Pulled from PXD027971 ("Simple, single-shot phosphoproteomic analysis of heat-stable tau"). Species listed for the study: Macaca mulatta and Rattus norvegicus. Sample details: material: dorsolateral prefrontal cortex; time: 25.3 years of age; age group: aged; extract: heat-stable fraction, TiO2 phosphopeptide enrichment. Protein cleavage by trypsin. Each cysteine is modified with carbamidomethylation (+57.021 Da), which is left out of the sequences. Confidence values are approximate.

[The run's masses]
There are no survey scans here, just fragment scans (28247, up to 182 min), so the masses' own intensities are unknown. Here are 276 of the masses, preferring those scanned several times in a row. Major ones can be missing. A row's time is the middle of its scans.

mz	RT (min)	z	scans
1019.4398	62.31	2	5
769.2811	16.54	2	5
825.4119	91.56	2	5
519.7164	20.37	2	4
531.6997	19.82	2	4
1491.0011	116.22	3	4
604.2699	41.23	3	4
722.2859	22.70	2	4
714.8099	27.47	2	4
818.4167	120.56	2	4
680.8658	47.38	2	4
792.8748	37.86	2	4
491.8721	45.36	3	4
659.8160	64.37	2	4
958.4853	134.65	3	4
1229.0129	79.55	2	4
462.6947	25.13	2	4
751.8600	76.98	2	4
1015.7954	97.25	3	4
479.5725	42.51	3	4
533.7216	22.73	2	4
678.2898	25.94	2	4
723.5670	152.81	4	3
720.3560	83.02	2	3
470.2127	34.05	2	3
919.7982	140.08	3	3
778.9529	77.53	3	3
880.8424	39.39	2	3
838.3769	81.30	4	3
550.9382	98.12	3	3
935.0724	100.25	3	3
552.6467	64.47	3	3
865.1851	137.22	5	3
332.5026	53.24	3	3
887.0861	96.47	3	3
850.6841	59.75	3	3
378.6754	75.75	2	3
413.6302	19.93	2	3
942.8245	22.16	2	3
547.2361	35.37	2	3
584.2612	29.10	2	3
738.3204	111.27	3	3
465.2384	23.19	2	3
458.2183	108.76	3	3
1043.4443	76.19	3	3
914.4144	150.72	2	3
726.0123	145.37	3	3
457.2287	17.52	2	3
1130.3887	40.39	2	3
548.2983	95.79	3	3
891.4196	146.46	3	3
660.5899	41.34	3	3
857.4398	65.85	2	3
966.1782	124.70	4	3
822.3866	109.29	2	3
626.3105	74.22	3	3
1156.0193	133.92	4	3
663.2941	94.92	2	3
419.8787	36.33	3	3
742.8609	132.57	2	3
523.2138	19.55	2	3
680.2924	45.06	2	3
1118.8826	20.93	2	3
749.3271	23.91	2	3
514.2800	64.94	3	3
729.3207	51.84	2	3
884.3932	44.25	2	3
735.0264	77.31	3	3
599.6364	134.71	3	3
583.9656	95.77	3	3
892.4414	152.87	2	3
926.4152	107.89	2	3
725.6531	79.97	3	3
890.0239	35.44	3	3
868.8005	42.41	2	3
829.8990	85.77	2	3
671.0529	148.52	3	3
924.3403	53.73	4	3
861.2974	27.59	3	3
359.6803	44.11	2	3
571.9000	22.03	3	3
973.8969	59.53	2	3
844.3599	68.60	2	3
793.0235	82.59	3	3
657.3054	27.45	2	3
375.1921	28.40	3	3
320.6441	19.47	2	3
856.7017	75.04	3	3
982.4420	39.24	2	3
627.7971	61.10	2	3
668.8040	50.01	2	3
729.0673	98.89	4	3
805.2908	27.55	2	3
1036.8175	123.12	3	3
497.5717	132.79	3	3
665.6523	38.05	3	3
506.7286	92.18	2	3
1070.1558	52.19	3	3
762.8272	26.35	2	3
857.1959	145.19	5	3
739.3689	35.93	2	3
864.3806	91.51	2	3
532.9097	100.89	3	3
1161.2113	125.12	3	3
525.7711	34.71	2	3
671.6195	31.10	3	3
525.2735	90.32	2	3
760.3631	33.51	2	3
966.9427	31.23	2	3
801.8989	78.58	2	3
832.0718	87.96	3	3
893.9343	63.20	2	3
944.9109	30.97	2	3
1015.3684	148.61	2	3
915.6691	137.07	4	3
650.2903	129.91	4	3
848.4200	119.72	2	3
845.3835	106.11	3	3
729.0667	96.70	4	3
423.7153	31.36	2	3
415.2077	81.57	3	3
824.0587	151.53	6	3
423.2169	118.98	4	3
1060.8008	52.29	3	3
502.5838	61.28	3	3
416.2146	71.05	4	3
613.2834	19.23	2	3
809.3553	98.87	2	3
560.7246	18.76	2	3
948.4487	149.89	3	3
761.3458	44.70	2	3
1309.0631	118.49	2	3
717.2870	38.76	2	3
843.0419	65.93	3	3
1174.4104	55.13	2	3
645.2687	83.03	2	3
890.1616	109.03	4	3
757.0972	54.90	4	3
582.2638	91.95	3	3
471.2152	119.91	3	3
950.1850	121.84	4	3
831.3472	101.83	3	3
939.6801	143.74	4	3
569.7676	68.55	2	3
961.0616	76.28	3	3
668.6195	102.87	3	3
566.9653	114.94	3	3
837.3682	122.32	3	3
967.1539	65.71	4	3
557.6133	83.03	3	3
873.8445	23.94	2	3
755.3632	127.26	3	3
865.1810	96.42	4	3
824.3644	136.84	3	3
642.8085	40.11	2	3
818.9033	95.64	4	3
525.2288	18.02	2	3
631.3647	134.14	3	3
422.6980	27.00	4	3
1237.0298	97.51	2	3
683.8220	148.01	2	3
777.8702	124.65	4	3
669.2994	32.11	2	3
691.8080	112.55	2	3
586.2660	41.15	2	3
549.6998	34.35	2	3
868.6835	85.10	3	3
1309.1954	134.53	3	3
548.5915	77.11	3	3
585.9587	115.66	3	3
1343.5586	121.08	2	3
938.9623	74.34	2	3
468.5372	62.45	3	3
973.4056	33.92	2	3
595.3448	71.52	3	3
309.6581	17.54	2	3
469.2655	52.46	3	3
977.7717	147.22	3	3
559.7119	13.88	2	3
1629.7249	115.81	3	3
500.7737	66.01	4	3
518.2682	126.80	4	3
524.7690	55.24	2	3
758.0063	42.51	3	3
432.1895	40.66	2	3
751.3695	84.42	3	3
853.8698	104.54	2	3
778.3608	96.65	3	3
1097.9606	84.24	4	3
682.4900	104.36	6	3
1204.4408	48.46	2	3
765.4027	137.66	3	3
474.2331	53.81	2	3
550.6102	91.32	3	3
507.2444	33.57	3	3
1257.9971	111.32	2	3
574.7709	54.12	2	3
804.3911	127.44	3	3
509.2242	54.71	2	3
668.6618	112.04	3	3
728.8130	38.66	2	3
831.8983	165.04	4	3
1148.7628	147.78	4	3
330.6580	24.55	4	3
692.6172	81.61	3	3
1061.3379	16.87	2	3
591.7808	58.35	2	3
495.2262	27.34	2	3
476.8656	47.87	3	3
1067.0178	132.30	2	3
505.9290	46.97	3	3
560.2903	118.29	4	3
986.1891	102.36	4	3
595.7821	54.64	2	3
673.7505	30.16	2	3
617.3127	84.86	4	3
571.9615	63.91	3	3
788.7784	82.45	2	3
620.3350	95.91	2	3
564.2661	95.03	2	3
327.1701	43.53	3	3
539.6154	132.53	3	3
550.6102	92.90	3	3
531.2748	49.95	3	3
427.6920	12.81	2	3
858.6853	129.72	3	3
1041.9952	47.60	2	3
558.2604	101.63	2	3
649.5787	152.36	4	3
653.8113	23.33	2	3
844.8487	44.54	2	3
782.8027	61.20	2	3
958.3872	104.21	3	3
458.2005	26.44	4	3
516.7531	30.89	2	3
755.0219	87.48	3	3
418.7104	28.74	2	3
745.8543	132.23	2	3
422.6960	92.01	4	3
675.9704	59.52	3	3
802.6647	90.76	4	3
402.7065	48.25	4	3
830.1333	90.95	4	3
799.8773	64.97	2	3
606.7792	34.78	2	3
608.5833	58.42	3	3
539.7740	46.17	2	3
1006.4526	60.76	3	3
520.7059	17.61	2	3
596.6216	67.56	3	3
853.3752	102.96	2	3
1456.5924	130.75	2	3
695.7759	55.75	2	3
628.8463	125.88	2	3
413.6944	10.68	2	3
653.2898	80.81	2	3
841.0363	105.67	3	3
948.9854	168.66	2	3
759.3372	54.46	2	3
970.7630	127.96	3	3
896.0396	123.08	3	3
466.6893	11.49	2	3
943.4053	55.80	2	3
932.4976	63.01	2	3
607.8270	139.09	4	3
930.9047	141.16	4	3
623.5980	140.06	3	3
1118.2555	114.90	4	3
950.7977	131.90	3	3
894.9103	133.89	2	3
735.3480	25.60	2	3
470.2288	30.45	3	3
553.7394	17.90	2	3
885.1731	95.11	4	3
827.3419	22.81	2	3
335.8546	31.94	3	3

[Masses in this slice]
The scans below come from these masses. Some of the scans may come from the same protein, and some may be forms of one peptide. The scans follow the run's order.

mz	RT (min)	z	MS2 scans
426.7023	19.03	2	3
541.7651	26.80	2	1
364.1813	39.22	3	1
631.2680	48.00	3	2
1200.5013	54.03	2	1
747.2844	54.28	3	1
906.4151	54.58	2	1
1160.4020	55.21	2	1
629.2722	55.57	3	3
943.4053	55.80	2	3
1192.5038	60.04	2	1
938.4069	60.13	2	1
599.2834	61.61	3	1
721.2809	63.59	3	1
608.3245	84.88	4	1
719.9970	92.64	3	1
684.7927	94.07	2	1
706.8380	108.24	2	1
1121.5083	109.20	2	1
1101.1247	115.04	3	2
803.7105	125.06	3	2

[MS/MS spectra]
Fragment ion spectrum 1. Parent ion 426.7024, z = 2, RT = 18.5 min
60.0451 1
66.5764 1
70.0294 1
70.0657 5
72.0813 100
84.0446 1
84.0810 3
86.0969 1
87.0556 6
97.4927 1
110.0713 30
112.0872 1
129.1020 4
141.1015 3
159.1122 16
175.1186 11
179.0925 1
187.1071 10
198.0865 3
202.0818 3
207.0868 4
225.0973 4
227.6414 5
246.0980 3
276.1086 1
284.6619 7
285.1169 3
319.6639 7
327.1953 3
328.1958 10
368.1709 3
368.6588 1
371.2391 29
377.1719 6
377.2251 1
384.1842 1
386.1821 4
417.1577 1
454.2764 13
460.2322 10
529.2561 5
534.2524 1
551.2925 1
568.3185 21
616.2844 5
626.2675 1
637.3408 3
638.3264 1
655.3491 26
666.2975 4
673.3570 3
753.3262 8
Likeliest peptide: VSNT(ph)PVR
Confidence: secure
Other candidates: none found
Fragment annotation: 60.0451 [imm(S)]; 70.0657 [imm(P)]; 72.0813 [imm(V)]; 87.0556 [imm(N)]; 112.0872 [imm(R-17)]; 159.1122 [a2]; 175.1186 [y1]; 187.1071 [b2]; 202.0818 [internal SN]; 227.6414 [y4-98(2+)]; 284.6619 [y5-98(2+)]; 371.2391 [y3]; 377.1719 [y6(2+)]; 384.1842 [b4-98]; 454.2764 [y4-98]; 568.3185 [y5-98]; 655.3491 [y6-98]; 666.2975 [y5]; 753.3262 [y6]

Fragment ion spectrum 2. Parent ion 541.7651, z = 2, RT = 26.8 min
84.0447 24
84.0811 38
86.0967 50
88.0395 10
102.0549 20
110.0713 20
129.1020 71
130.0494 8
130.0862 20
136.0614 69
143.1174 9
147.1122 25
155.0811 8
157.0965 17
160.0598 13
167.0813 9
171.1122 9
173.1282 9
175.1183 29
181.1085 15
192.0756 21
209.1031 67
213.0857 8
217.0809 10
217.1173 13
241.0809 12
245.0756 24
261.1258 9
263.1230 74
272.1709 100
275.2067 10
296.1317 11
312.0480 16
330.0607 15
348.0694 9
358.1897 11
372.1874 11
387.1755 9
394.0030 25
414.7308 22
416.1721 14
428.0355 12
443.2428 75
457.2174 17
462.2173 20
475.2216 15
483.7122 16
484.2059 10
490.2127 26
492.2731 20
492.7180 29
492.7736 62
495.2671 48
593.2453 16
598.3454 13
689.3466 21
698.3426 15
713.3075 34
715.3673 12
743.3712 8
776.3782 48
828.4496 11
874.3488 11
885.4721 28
Likeliest peptide: VGIS(ph)QENKK
Confidence: secure
Other candidates: none found
Fragment annotation: 84.0447 [imm(E-18)]; 84.0811 [imm(K-17)]; 86.0967 [imm(L/I)]; 102.0549 [imm(E)]; 129.1020 [a2]; 130.0862 [y1-17]; 147.1122 [y1]; 157.0965 [b2]; 275.2067 [y2]; 358.1897 [y6-98(2+)]; 372.1874 [internal ENK]; 414.7308 [y7-98(2+)]; 443.2428 [y8-98(2+)]; 483.7122 [y8-17(2+)]; 492.7736 [precursor-98(2+)]; 715.3673 [y6-98]; 828.4496 [y7-98]; 885.4721 [y8-98]

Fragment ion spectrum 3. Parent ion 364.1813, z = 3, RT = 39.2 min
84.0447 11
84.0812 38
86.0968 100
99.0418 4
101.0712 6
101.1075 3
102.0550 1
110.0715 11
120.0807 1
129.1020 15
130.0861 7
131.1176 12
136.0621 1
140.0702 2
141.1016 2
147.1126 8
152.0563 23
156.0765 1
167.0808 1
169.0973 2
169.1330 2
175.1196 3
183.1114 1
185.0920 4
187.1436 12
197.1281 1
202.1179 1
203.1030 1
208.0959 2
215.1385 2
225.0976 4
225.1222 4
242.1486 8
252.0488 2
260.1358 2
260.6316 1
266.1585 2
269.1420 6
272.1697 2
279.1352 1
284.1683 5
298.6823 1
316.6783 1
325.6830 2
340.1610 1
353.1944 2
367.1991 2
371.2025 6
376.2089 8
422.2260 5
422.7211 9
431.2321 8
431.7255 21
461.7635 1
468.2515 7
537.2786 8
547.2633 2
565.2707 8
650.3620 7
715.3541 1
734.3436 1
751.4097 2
Likeliest peptide: LQTLS(ph)PSHK
Confidence: secure
Other candidates: none found
Fragment annotation: 84.0447 [imm(Q-17)]; 84.0812 [imm(K-17)]; 86.0968 [imm(L/I)]; 101.0712 [imm(Q)]; 101.1075 [imm(K)]; 110.0715 [imm(H)]; 129.1020 [y1-18]; 130.0861 [y1-17]; 147.1126 [y1]; 167.0808 [internal PS-18]; 185.0920 [internal PS]; 187.1436 [internal TL-28]; 197.1281 [internal TL-18]; 215.1385 [internal TL]; 225.0976 [internal SH]; 225.1222 [b2-17]; 242.1486 [b2]; 266.1585 [y2-18]; 269.1420 [y5-98(2+)]; 284.1683 [y2]; 325.6830 [y6-98(2+)]; 353.1944 [y3-18]; 371.2025 [y3]; 376.2089 [y7-98(2+)]; 468.2515 [y4]; 537.2786 [y5-98]; 650.3620 [y6-98]; 751.4097 [y7-98]

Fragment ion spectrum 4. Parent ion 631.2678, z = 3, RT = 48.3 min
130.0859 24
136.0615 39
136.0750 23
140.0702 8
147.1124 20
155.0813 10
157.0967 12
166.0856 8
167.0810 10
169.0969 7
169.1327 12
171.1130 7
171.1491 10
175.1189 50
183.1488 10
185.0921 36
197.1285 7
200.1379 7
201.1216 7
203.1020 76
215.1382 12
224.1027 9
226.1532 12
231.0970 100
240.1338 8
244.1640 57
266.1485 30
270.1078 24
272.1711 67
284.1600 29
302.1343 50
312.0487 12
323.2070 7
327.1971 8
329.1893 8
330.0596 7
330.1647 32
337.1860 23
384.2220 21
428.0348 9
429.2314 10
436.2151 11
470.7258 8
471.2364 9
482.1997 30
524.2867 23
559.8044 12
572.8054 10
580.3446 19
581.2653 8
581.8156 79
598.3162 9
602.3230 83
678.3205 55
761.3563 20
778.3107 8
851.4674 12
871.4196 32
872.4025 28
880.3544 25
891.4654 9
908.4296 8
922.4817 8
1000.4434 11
Likeliest peptide: TEVVM(ox)NSQQT(ph)PVGT(ph)PK
Confidence: probable
Other candidates: none found
Fragment annotation: 130.0859 [y1-17]; 147.1124 [y1]; 203.1020 [a2]; 226.1532 [y2-18]; 231.0970 [b2]; 244.1640 [y2]; 330.1647 [b3]; 384.2220 [y4-98]; 429.2314 [b4]; 482.1997 [y4]; 580.3446 [y6-98]; 581.2653 [y5]; 678.3205 [y6]; 761.3563 [y7-98]

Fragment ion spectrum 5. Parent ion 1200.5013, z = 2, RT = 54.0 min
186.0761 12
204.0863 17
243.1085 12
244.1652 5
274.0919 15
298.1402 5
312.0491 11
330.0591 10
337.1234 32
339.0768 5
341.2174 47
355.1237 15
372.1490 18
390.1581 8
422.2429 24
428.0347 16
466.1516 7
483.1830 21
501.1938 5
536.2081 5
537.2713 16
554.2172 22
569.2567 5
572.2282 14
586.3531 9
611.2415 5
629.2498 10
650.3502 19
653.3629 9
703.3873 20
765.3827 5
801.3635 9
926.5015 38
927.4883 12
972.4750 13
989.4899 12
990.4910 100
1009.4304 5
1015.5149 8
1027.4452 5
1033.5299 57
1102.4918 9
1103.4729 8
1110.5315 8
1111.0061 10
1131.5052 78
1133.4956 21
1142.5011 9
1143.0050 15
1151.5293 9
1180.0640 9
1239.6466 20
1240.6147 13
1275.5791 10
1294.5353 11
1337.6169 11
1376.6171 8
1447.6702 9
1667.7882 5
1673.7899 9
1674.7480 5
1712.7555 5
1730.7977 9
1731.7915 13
Likeliest peptide: EENQAGPEATTS(ph)DPQDLDM(ox)KK
Confidence: favoured
Other candidates: EENQAGPEATT(ph)SDPQDLDM(ox)KK - outside chance
The fragments leave the site open.
Fragment annotation under the best match: 298.1402 [internal PEA]; 355.1237 [b3-18]; 372.1490 [internal ENQ]; 422.2429 [y3]; 483.1830 [b4-18]; 501.1938 [b4]; 537.2713 [y4]; 554.2172 [b5-18]; 569.2567 [internal PQDLD]; 572.2282 [b5]; 586.3531 [y5-64]; 611.2415 [b6-18]; 629.2498 [b6]; 650.3502 [y5]; 765.3827 [y6]; 972.4750 [y8-18]; 990.4910 [y8]; 1009.4304 [b10-18]; 1027.4452 [b10]; 1151.5293 [precursor-98(2+)]; 1275.5791 [y11-98]; 1376.6171 [y12-98]; 1447.6702 [y13-98]; 1673.7899 [y15-98]; 1730.7977 [y16-98]; 1731.7915 [y16-98 isotope]

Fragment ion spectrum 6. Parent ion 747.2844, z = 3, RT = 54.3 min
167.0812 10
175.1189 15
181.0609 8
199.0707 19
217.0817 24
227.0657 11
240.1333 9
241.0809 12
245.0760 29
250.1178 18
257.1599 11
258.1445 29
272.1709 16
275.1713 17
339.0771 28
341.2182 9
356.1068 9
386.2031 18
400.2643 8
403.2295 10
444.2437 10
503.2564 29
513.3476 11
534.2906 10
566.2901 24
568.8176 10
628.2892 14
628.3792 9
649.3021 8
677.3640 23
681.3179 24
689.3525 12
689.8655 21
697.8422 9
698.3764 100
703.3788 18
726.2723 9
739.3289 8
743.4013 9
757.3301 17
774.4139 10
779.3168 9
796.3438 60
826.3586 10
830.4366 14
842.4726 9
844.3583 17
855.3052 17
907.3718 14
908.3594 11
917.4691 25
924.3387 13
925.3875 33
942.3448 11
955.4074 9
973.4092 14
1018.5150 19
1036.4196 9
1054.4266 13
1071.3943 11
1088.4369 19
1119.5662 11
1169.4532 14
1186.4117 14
Likeliest peptide: KSLDS(ph)DESEDEEDDYQQK
Confidence: probable
Other candidates: KS(ph)LDSDESEDEEDDYQQK - outside chance
The fragments leave the site open.
Fragment annotation under the best match: 199.0707 [internal ES-18]; 217.0817 [internal ES]; 227.0657 [internal DE-18]; 245.0760 [internal DE]; 257.1599 [y2-18]; 258.1445 [y2-17]; 275.1713 [y2]; 386.2031 [y3-17]; 403.2295 [y3]; 444.2437 [b4]; 566.2901 [y4]; 628.2892 [b6-98]; 681.3179 [y5]; 726.2723 [b6]; 757.3301 [b7-98]; 779.3168 [y6-17]; 796.3438 [y6]; 844.3583 [b8-98]; 855.3052 [b7]; 907.3718 [y7-18]; 908.3594 [y7-17]; 924.3387 [b8-18]; 925.3875 [y7]; 942.3448 [b8]; 973.4092 [b9-98]; 1036.4196 [y8-18]; 1054.4266 [y8]; 1071.3943 [b9]; 1088.4369 [b10-98]; 1169.4532 [y9]; 1186.4117 [b10]

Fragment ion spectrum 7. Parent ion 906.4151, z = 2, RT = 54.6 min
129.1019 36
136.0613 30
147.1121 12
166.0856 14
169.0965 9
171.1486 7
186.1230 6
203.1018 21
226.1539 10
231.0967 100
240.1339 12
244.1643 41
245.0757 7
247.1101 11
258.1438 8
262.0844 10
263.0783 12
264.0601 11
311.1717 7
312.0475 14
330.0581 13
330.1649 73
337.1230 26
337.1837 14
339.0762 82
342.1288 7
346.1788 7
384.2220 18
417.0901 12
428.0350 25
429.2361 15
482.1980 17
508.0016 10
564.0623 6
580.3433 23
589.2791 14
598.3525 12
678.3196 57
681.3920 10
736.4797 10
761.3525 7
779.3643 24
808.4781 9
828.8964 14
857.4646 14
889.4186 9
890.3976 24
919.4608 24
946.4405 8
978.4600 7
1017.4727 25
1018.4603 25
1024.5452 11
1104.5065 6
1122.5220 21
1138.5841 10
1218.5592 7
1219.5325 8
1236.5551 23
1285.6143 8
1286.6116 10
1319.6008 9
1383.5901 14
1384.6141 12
Relative to scan 4, this peptide measures about 79.97 Da lighter. Shared peaks include scan 4's b2, b3, b4, y1, y2, y4 and y6.
Likeliest peptide: TEVVM(ox)NSQQTPVGT(ph)PK
Confidence: secure
Other candidates: none found
Fragment annotation: 129.1019 [y1-18]; 147.1121 [y1]; 203.1018 [a2]; 226.1539 [y2-18]; 231.0967 [b2]; 244.1643 [y2]; 247.1101 [internal VM(ox)]; 262.0844 [internal M(ox)N]; 330.1649 [b3]; 346.1788 [internal VVM(ox)]; 384.2220 [y4-98]; 429.2361 [b4]; 482.1980 [y4]; 580.3433 [y6-98]; 678.3196 [y6]; 681.3920 [y7-98]; 761.3525 [y7-18]; 779.3643 [y7]; 889.4186 [y8-18]; 890.3976 [y8-17]; 1017.4727 [y9-18]; 1018.4603 [y9-17]; 1024.5452 [y10-98]; 1104.5065 [y10-18]; 1122.5220 [y10]; 1138.5841 [y11-98]; 1219.5325 [y11-17]; 1236.5551 [y11]; 1285.6143 [y12-98]; 1286.6116 [y12-98 isotope]; 1319.6008 [y12-64]; 1383.5901 [y12]

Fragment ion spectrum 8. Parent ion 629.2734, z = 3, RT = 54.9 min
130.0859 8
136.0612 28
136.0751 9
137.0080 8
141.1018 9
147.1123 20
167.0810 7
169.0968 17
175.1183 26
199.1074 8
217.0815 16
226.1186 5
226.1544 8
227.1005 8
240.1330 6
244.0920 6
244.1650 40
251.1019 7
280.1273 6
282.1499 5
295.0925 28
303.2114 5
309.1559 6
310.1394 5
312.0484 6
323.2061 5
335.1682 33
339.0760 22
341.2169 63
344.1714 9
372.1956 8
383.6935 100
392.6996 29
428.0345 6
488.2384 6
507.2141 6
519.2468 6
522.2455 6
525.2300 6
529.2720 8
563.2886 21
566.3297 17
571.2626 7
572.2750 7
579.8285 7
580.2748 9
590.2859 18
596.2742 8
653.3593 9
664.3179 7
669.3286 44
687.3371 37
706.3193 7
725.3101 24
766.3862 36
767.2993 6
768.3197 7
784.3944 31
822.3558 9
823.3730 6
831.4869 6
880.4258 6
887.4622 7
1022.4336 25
Likeliest peptide: EPAPPN(deam)GS(ph)AAEPPAEAGSR
Confidence: uncertain
Other candidates: EPAPPNGS(ph)AAEPPAEAGSR as its M+1 isotope - uncertain; EPAPPNGSAAEPPAEAGS(ph)R as its M+1 isotope - outside chance
Fragment annotation under the best match: 141.1018 [internal PA-28]; 169.0968 [internal PA]; 175.1183 [y1]; 199.1074 [a2]; 227.1005 [b2]; 280.1273 [b3-18]; 310.1394 [internal PPN(deam)]; 335.1682 [y7-18(2+)]; 344.1714 [y7(2+)]; 372.1956 [y4-18]; 383.6935 [y8-18(2+)]; 392.6996 [y8(2+)]; 519.2468 [y5]; 572.2750 [y6-18]; 590.2859 [y6]; 669.3286 [y7-18]; 687.3371 [y7]; 766.3862 [y8-18]; 784.3944 [y8]

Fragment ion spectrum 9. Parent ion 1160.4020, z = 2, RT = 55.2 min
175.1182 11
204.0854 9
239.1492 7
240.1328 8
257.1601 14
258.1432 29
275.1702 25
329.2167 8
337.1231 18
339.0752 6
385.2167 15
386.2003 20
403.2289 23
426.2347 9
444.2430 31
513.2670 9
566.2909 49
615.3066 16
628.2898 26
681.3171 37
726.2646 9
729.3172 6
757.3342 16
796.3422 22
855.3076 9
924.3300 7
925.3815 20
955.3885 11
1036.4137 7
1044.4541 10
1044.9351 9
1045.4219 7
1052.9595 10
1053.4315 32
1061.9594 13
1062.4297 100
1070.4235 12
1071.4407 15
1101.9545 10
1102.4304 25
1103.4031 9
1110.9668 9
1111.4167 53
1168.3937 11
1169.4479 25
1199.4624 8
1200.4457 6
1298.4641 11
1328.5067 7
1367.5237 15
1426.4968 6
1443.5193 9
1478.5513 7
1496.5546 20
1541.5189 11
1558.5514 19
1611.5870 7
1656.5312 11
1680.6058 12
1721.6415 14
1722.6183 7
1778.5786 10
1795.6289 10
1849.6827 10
Relative to scan 6, this peptide measures about 79.96 Da heavier. The peaks in common include that scan's b7, y2, y3, y4, y5, y6, y7 and y9.
Likeliest peptide: KSLDS(ph)DES(ph)EDEEDDYQQK
Confidence: secure
Other candidates: none found
Fragment annotation: 257.1601 [y2-18]; 258.1432 [y2-17]; 275.1702 [y2]; 329.2167 [b3]; 385.2167 [y3-18]; 386.2003 [y3-17]; 403.2289 [y3]; 426.2347 [b4-18]; 444.2430 [b4]; 513.2670 [b5-98]; 566.2909 [y4]; 628.2898 [b6-98]; 681.3171 [y5]; 726.2646 [b6]; 757.3342 [b7-98]; 796.3422 [y6]; 855.3076 [b7]; 924.3300 [b8-98]; 925.3815 [y7]; 1036.4137 [y8-18]; 1111.4167 [precursor-98(2+)]; 1168.3937 [b10-98]; 1169.4479 [y9]; 1367.5237 [y11-98]; 1496.5546 [y12-98]; 1541.5189 [b13-98]; 1611.5870 [y13-98]; 1656.5312 [b14-98]; 1778.5786 [y14-98]

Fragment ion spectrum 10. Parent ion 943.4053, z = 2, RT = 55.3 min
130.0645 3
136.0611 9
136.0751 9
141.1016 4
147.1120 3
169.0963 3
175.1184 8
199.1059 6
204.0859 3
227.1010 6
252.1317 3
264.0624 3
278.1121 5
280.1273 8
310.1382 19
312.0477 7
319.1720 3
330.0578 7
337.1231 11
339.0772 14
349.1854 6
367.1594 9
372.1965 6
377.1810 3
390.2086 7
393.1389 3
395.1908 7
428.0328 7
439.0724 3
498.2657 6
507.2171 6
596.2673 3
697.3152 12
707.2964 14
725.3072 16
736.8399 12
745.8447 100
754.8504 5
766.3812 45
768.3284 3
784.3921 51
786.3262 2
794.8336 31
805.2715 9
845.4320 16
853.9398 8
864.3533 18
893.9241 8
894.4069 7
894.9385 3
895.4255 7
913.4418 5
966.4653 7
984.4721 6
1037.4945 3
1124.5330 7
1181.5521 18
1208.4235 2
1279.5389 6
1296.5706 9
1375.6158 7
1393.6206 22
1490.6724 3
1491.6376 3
Likeliest peptide: EPAPPN(deam)GS(ph)AAEPPAEAGSR
Confidence: probable
Other candidates: none found
Fragment annotation: 141.1016 [internal PA-28]; 169.0963 [internal PA]; 175.1184 [y1]; 199.1059 [a2]; 227.1010 [b2]; 280.1273 [b3-18]; 310.1382 [internal PPN(deam)]; 319.1720 [y3]; 367.1594 [internal PPN(deam)G]; 372.1965 [y4-18]; 377.1810 [b4-18]; 390.2086 [y4]; 395.1908 [b4]; 697.3152 [y15-98(2+)]; 745.8447 [y16-98(2+)]; 766.3812 [y8-18]; 784.3921 [y8]; 786.3262 [y16-17(2+)]; 794.8336 [y16(2+)]; 894.4069 [precursor-98(2+)]; 895.4255 [y9-18]; 913.4418 [y9]; 966.4653 [y10-18]; 984.4721 [y10]; 1037.4945 [y11-18]; 1124.5330 [y12-98]; 1181.5521 [y13-98]; 1279.5389 [y13]; 1296.5706 [y14-98]; 1393.6206 [y15-98]; 1490.6724 [y16-98]

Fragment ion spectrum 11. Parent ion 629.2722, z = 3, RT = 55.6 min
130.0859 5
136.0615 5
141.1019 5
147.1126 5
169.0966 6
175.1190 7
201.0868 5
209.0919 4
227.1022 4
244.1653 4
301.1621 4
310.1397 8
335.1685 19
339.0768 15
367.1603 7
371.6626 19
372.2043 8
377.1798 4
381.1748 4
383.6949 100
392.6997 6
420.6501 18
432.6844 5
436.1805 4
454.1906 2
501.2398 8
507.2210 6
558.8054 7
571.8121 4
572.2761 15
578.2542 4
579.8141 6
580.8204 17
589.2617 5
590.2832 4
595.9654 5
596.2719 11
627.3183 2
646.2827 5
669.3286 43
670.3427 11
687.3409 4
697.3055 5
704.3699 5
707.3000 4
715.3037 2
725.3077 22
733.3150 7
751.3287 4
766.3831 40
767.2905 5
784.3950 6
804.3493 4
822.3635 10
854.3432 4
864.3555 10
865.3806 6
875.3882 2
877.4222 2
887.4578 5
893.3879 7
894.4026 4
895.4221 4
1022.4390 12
Likeliest peptide: EPAPPNGSAAEPPAEAGS(ph)R as its M+1 isotope
Confidence: favoured
Other candidates: none found
Fragment annotation: 141.1019 [internal PA-28]; 169.0966 [internal PA]; 175.1190 [y1]; 201.0868 [internal AE]; 209.0919 [b2-18]; 227.1022 [b2]; 301.1621 [y3-98]; 335.1685 [y7-98(2+)]; 372.2043 [y4-98]; 377.1798 [b4-18]; 383.6949 [y8-98(2+)]; 432.6844 [y8(2+)]; 501.2398 [y5-98]; 572.2761 [y6-98]; 589.2617 [b6-17]; 596.2719 [precursor-98(3+)]; 646.2827 [b7-17]; 669.3286 [y7-98]; 733.3150 [b8-17]; 766.3831 [y8-98]; 804.3493 [b9-17]; 864.3555 [y8]; 875.3882 [b10-17]; 895.4221 [y9-98]

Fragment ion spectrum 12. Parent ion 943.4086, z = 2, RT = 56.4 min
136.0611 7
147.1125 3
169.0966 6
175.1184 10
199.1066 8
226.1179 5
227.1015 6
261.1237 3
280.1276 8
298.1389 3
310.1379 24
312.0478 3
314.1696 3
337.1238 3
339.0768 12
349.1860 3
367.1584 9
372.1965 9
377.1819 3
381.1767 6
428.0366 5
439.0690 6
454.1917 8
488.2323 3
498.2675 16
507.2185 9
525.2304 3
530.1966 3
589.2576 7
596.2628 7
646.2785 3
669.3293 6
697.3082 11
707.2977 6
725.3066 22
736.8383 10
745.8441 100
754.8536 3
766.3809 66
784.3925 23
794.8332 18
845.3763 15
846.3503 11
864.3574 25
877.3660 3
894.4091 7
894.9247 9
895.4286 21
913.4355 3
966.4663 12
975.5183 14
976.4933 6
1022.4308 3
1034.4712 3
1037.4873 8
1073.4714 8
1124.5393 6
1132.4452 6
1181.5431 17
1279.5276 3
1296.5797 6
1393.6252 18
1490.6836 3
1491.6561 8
Same precursor as scan 10. The peaks in common include scan 10's b2, y1, y8, y9, y13 and y16(2+).
Likeliest peptide: EPAPPN(deam)GS(ph)AAEPPAEAGSR
Confidence: probable
Other candidates: none found
Fragment annotation: 169.0966 [internal PA]; 175.1184 [y1]; 199.1066 [a2]; 227.1015 [b2]; 280.1276 [b3-18]; 298.1389 [b3]; 310.1379 [internal PPN(deam)]; 367.1584 [internal PPN(deam)G]; 372.1965 [y4-18]; 377.1819 [b4-18]; 381.1767 [internal APPN(deam)]; 589.2576 [b6-18]; 646.2785 [b7-18]; 669.3293 [y7-18]; 745.8441 [y16-98(2+)]; 766.3809 [y8-18]; 784.3925 [y8]; 794.8332 [y16(2+)]; 894.4091 [precursor-98(2+)]; 895.4286 [y9-18]; 913.4355 [y9]; 966.4663 [y10-18]; 1124.5393 [y12-98]; 1181.5431 [y13-98]; 1279.5276 [y13]; 1296.5797 [y14-98]; 1393.6252 [y15-98]; 1490.6836 [y16-98]

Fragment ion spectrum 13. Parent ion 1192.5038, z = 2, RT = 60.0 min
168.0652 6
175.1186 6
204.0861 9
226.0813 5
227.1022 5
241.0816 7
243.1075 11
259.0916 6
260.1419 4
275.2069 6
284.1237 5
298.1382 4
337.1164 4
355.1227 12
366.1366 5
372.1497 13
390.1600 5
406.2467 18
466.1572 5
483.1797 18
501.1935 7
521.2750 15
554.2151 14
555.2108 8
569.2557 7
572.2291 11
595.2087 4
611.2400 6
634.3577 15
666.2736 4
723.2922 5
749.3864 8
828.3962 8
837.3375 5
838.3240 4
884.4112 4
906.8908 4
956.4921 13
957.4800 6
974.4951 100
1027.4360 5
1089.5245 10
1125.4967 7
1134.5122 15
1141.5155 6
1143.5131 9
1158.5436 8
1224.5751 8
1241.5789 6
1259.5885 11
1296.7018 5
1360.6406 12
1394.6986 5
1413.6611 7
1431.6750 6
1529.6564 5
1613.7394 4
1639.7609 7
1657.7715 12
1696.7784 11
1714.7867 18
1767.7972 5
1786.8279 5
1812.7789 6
Likeliest peptide: EENQAGPEATTS(ph)DPQDLDMKK
Confidence: probable
Other candidates: EENQAGPEATT(ph)SDPQDLDMKK - outside chance
The fragments leave the site open.
Fragment annotation under the best match: 227.1022 [internal PE]; 241.0816 [b2-18]; 243.1075 [internal NQ]; 259.0916 [b2]; 260.1419 [internal MK]; 275.2069 [y2]; 284.1237 [internal GPE]; 298.1382 [internal PEA]; 355.1227 [b3-18]; 372.1497 [internal ENQ]; 406.2467 [y3]; 483.1797 [b4-18]; 501.1935 [b4]; 521.2750 [y4]; 554.2151 [b5-18]; 555.2108 [b5-17]; 569.2557 [internal PQDLD]; 572.2291 [b5]; 611.2400 [b6-18]; 634.3577 [y5]; 749.3864 [y6]; 837.3375 [b8-18]; 838.3240 [b8-17]; 906.8908 [y16(2+)]; 956.4921 [y8-18]; 957.4800 [y8-17]; 974.4951 [y8]; 1027.4360 [b10]; 1089.5245 [y9]; 1143.5131 [precursor-98(2+)]; 1158.5436 [y10-98]; 1259.5885 [y11-98]; 1360.6406 [y12-98]; 1431.6750 [y13-98]; 1529.6564 [y13]; 1657.7715 [y15-98]; 1714.7867 [y16-98]; 1812.7789 [y16]

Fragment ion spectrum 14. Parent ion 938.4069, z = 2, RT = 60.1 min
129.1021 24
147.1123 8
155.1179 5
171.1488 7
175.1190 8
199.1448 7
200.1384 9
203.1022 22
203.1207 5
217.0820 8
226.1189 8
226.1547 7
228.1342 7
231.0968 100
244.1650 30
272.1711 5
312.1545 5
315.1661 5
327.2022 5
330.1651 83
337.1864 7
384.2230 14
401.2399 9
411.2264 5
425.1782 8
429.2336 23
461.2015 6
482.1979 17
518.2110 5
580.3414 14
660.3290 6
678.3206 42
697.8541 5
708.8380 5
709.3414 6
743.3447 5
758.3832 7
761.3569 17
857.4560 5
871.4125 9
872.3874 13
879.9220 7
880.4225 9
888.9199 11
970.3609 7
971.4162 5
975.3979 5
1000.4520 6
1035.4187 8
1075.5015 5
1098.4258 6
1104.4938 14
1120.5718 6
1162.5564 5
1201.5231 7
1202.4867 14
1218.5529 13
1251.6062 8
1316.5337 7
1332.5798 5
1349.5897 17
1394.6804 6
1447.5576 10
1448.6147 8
Compared with scan 4, this peptide measures about 15.98 Da lighter. The peaks in common include scan 4's b2, b3, b4, y1, y2, y4 and y6.
Likeliest peptide: TEVVMNSQQT(ph)PVGT(ph)PK
Confidence: probable
Other candidates: none found
Fragment annotation: 129.1021 [y1-18]; 147.1123 [y1]; 171.1488 [internal VV-28]; 199.1448 [internal VV]; 203.1022 [a2]; 226.1547 [y2-18]; 231.0968 [b2]; 244.1650 [y2]; 312.1545 [b3-18]; 327.2022 [y3-98]; 330.1651 [b3]; 384.2230 [y4-98]; 401.2399 [a4]; 411.2264 [b4-18]; 425.1782 [y3]; 429.2336 [b4]; 482.1979 [y4]; 580.3414 [y6-98]; 678.3206 [y6]; 743.3447 [b7-18]; 872.3874 [b8-17]; 970.3609 [y8-17]; 1098.4258 [y9-17]; 1202.4867 [y10]; 1218.5529 [y11-98]; 1316.5337 [y11]; 1349.5897 [y12-98]; 1447.5576 [y12]

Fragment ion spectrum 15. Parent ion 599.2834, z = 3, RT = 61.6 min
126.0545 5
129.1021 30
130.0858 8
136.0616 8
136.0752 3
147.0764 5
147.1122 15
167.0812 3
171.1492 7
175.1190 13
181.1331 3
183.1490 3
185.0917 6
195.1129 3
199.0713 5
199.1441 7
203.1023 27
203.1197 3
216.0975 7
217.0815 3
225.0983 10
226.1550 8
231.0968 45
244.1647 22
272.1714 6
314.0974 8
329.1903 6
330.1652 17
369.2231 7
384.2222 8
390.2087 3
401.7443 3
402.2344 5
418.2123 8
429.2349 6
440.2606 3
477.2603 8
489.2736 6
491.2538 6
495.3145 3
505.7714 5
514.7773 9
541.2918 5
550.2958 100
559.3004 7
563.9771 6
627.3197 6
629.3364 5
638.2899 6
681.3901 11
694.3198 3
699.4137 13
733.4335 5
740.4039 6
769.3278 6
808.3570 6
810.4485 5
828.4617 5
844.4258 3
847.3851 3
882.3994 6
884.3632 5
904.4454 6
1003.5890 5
Relative to scan 14, this peptide measures about 79.97 Da lighter. The peaks in common include scan 14's b2, b3, b4, y1 and y2. Shifted by that mass: that scan's y4 to 402.2344.
Likeliest peptide: TEVVMNS(ph)QQTPVGTPK
Confidence: uncertain
Other candidates: TEVVMNSQQT(ph)PVGTPK - outside chance
The fragments leave the site open.
Fragment annotation under the best match: 129.1021 [y1-18]; 130.0858 [y1-17]; 147.1122 [y1]; 203.1023 [a2]; 226.1550 [y2-18]; 231.0968 [b2]; 244.1647 [y2]; 330.1652 [b3]; 384.2222 [y4-18]; 402.2344 [y4]; 429.2349 [b4]; 681.3901 [y7-18]

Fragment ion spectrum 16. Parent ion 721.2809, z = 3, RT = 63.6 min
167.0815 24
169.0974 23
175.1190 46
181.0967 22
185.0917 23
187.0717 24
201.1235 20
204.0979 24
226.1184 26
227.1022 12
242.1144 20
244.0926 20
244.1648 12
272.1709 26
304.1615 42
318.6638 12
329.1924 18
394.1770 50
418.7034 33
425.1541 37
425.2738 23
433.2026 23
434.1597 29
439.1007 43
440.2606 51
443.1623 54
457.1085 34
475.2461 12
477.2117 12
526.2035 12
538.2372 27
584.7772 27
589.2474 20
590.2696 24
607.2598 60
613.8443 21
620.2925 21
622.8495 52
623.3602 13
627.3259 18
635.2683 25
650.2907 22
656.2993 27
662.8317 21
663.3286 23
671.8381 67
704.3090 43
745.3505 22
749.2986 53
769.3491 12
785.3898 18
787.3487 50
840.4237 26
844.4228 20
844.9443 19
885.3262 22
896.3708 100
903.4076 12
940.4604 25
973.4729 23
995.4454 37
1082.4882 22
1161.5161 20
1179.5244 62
Likeliest peptide: ERDHS(ph)PT(ph)PSVFNSDEER
Confidence: secure
Other candidates: none found
Fragment annotation: 175.1190 [y1]; 304.1615 [y2]; 433.2026 [y3]; 443.1623 [b7-98(2+)]; 538.2372 [b4]; 590.2696 [y10(2+)]; 607.2598 [b5-98]; 635.2683 [y5]; 704.3090 [b6-98]; 749.2986 [y6]; 885.3262 [b7-98]; 896.3708 [y7]; 995.4454 [y8]; 1082.4882 [y9]; 1161.5161 [y10-18]; 1179.5244 [y10]

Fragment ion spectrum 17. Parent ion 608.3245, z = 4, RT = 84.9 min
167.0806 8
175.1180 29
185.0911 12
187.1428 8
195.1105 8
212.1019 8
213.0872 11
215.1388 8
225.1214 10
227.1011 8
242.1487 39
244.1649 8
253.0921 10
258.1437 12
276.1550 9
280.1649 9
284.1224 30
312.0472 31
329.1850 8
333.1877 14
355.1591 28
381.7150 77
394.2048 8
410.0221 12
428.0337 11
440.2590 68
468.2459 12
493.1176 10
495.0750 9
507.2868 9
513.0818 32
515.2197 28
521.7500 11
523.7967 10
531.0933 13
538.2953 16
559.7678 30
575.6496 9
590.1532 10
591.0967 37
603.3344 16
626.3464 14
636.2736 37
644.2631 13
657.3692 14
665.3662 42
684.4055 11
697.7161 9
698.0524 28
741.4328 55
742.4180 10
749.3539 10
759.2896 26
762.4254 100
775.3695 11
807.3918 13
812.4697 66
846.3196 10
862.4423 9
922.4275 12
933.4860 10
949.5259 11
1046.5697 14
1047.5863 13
Likeliest peptide: LQTLS(ph)PSHKGIAAPHAGANVKPR
Confidence: favoured
Other candidates: LQT(ph)LSPSHKGIAAPHAGANVKPR - outside chance; LQTLSPS(ph)HKGIAAPHAGANVKPR - outside chance
The fragments leave the site open.
Fragment annotation under the best match: 175.1180 [y1]; 225.1214 [b2-17]; 242.1487 [b2]; 523.7967 [y10(2+)]; 603.3344 [y18(3+)]; 684.4055 [y6]; 741.4328 [y7]; 812.4697 [y8]; 949.5259 [y9]; 1046.5697 [y10]

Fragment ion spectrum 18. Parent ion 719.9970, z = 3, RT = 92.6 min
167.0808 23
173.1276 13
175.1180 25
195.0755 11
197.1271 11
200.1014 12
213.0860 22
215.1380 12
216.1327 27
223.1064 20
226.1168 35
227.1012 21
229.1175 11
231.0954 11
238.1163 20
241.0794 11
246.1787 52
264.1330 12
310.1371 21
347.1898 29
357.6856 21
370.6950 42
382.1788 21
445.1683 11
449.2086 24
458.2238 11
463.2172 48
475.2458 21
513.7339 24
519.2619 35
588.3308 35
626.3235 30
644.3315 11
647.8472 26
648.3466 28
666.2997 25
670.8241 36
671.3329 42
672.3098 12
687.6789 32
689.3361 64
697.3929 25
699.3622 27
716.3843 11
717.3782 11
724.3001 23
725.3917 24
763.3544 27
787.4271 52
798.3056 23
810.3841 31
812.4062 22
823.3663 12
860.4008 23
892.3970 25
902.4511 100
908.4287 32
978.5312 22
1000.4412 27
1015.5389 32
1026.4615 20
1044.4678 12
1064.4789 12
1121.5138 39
Likeliest peptide: ARQYTS(ph)PEEIDAQLQAEK as its M+1 isotope
Confidence: favoured
Other candidates: ARQYT(ph)SPEEIDAQLQAEK as its M+1 isotope - outside chance
The fragments leave the site open.
Fragment annotation under the best match: 347.1898 [y3]; 458.2238 [y4-17]; 475.2458 [y4]; 519.2619 [b4]; 588.3308 [y5]; 672.3098 [b12-98(2+)]; 689.3361 [b6-98]; 699.3622 [y6-17]; 716.3843 [y6]; 787.4271 [y7]; 892.3970 [y15-18(2+)]; 902.4511 [y8]; 1015.5389 [y9]; 1044.4678 [b9-98]

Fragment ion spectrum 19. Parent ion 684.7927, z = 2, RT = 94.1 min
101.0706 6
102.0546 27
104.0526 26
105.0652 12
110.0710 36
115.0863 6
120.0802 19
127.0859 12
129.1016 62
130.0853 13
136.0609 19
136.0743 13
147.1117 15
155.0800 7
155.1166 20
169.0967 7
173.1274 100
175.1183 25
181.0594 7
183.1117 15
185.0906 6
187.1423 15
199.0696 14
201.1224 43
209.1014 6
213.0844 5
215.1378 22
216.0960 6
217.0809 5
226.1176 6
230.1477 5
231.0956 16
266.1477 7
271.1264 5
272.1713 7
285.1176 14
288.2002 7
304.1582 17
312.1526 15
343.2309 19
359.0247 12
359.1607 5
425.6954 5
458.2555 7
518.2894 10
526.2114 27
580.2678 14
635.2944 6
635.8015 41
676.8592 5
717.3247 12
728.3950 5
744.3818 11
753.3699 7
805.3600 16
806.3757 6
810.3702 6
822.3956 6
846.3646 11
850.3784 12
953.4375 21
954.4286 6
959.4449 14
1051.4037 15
Likeliest peptide: S(ph)IELEHFEER
Confidence: secure
Other candidates: none found
Fragment annotation: 102.0546 [imm(E)]; 110.0710 [imm(H)]; 120.0802 [imm(F)]; 175.1183 [y1]; 183.1117 [b2-98]; 304.1582 [y2]; 312.1526 [b3-98]; 580.2678 [y4]; 635.8015 [precursor-98(2+)]; 717.3247 [y5]; 846.3646 [y6]; 959.4449 [y7]

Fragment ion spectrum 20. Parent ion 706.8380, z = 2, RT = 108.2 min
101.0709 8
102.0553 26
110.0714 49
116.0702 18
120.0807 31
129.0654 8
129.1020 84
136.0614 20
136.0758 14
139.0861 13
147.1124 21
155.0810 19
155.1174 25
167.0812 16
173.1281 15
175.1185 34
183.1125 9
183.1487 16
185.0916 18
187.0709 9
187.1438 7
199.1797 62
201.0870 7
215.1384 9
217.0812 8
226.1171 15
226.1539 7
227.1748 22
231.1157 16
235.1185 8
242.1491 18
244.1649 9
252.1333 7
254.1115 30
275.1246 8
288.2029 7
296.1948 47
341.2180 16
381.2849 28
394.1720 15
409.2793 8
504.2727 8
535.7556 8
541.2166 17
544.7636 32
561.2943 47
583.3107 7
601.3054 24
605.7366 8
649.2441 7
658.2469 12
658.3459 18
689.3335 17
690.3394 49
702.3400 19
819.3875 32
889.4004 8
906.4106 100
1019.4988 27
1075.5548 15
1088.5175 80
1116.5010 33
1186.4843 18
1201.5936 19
Likeliest peptide: ILS(ph)LSEEGSLER
Confidence: secure
Other candidates: none found
Fragment annotation: 102.0553 [imm(E)]; 175.1185 [y1]; 187.0709 [internal EG]; 199.1797 [a2]; 217.0812 [internal SE]; 227.1748 [b2]; 296.1948 [b3-98]; 394.1720 [b3]; 409.2793 [b4-98]; 504.2727 [y4]; 544.7636 [y10-98(2+)]; 561.2943 [y5]; 601.3054 [y11-98(2+)]; 690.3394 [y6]; 819.3875 [y7]; 889.4004 [y8-17]; 906.4106 [y8]; 1019.4988 [y9]; 1088.5175 [y10-98]; 1186.4843 [y10]; 1201.5936 [y11-98]

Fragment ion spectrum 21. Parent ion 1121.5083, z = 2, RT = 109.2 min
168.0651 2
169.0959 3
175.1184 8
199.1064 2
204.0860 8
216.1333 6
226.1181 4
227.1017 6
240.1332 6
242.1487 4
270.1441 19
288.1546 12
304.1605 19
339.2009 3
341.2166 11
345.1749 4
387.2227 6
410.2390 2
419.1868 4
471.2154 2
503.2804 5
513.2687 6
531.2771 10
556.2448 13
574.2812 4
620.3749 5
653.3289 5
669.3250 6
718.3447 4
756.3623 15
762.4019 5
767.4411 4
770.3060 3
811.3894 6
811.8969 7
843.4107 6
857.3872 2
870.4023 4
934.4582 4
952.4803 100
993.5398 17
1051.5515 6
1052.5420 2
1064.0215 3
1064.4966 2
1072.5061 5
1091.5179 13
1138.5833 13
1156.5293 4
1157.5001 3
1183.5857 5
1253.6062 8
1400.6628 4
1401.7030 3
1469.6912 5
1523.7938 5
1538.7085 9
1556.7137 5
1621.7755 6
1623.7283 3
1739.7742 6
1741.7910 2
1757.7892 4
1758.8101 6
Likeliest peptide: SSIVSNSS(ph)FDSVPVSLHDER
Confidence: favoured
Other candidates: SSIVSNS(ph)SFDSVPVSLHDER - outside chance
The fragments leave the site open.
Fragment annotation under the best match: 175.1184 [y1]; 270.1441 [b3-18]; 288.1546 [b3]; 304.1605 [y2]; 387.2227 [b4]; 419.1868 [y3]; 556.2448 [y4]; 669.3250 [y5]; 756.3623 [y6]; 952.4803 [y8]; 1051.5515 [y9]; 1072.5061 [precursor-98(2+)]; 1138.5833 [y10]; 1253.6062 [y11]; 1469.6912 [y13-98]; 1757.7892 [y16-98]

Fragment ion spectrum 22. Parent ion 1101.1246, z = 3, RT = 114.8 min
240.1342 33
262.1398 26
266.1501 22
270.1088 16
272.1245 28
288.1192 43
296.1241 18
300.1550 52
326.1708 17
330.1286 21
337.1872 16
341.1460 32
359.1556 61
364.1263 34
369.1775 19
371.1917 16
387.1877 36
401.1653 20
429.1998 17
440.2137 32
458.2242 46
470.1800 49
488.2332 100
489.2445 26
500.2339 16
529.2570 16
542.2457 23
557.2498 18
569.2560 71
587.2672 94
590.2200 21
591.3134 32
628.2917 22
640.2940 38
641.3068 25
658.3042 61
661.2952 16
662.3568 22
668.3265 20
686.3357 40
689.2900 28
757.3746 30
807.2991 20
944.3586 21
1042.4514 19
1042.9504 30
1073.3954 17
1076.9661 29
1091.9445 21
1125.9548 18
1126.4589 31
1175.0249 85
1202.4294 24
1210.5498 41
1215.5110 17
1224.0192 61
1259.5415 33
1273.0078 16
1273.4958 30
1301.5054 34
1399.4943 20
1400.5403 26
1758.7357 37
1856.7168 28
Likeliest peptide: unidentified

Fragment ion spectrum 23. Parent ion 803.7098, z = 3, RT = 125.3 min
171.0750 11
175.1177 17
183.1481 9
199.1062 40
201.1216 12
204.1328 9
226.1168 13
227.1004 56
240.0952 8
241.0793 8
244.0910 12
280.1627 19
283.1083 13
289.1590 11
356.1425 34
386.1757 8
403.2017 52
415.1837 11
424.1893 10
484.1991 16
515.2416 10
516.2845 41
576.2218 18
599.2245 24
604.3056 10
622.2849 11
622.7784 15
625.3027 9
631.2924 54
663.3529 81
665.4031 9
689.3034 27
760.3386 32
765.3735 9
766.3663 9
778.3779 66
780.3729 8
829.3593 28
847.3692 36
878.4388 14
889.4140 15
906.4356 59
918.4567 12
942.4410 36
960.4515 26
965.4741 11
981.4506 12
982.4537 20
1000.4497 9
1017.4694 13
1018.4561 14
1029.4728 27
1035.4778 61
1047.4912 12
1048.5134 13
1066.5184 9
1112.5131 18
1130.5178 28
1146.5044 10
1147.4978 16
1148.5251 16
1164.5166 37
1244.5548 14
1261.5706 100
Likeliest peptide: M(ox)YGAHLASISTPEEQDFINNR
Confidence: secure
Other candidates: none found
Fragment annotation: 175.1177 [y1]; 199.1062 [internal TP]; 201.1216 [internal SI]; 227.1004 [internal PE]; 244.0910 [internal QD]; 283.1083 [a2]; 289.1590 [y2]; 356.1425 [internal PEE]; 386.1757 [y3-17]; 403.2017 [y3]; 415.1837 [b8-18(2+)]; 424.1893 [b8(2+)]; 484.1991 [internal PEEQ]; 515.2416 [b10-18(2+)]; 516.2845 [y4]; 576.2218 [b5]; 599.2245 [internal PEEQD]; 622.2849 [y10-18(2+)]; 622.7784 [y10-17(2+)]; 625.3027 [b6-64]; 631.2924 [y10(2+)]; 663.3529 [y5]; 689.3034 [b6]; 760.3386 [b7]; 778.3779 [y6]; 829.3593 [b8-18]; 847.3692 [b8]; 889.4140 [y7-17]; 906.4356 [y7]; 942.4410 [b9-18]; 960.4515 [b9]; 1017.4694 [y8-18]; 1018.4561 [y8-17]; 1029.4728 [b10-18]; 1035.4778 [y8]; 1047.4912 [b10]; 1130.5178 [b11-18]; 1146.5044 [y9-18]; 1147.4978 [y9-17]; 1148.5251 [b11]; 1164.5166 [y9]; 1244.5548 [y10-17]; 1261.5706 [y10]

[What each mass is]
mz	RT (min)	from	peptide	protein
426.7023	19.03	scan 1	VSNT(ph)PVR	PALM
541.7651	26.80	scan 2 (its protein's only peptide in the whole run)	VGIS(ph)QENKK	PSME3IP1 (rests on one peptide)
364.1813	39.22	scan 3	LQTLS(ph)PSHK	ZC2HC1A
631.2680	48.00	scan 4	TEVVM(ox)NSQQT(ph)PVGT(ph)PK	PALM
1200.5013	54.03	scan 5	EENQAGPEATTS(ph)DPQDLDM(ox)KK (site uncertain)	PALM
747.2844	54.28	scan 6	KSLDS(ph)DESEDEEDDYQQK (site uncertain)	PDAP1
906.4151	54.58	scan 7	TEVVM(ox)NSQQTPVGT(ph)PK	PALM
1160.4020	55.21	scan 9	KSLDS(ph)DES(ph)EDEEDDYQQK	PDAP1
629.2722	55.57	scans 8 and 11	EPAPPNGSAAEPPAEAGS(ph)R as its M+1 isotope (uncertain)	PALM, if the peptide is right
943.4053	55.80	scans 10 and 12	EPAPPN(deam)GS(ph)AAEPPAEAGSR	PALM
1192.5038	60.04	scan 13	EENQAGPEATTS(ph)DPQDLDMKK (site uncertain)	PALM
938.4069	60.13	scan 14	TEVVMNSQQT(ph)PVGT(ph)PK	PALM
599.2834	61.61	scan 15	TEVVMNS(ph)QQTPVGTPK (site uncertain)	PALM
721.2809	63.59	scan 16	ERDHS(ph)PT(ph)PSVFNSDEER	Fip1l1
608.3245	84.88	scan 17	LQTLS(ph)PSHKGIAAPHAGANVKPR (site uncertain)	ZC2HC1A
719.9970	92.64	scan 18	ARQYTS(ph)PEEIDAQLQAEK as its M+1 isotope (site uncertain)	PDAP1
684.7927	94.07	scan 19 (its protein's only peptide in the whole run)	S(ph)IELEHFEER	Dclk2 (rests on one peptide)
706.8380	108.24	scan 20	ILS(ph)LSEEGSLER	RAPGEF2
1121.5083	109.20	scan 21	SSIVSNSS(ph)FDSVPVSLHDER (site uncertain)	RAPGEF2
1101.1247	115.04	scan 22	not assigned	-
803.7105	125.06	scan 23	M(ox)YGAHLASISTPEEQDFINNR	BCAN

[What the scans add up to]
- Scans 1, 4, 5, 7, 8, 10, 12, 13, 14 and 15: 4 peptides of Paralemmin-1 (PALM, A0A1D5QN16). These scans cover residues 132-147, 151-157 and 339-378 of its 387 residues. Scan 11 may belong here too.
- Scans 3 and 17: 2 peptides of Zinc finger C2HC domain-containing protein 1A (ZC2HC1A, H9FV74). These scans cover residues 218-240 of its 324 residues.
- Scans 6, 9 and 18: 2 peptides of PDGFA associated protein 1 (PDAP1, F7BKG0). These scans cover residues 24-41 and 66-83 of its 191 residues.
- Scans 20 and 21: 2 peptides of Rap guanine nucleotide exchange factor 2 (RAPGEF2, A0A1D5Q7Y4). These scans cover residues 1248-1259 and 1354-1373 of its 1701 residues.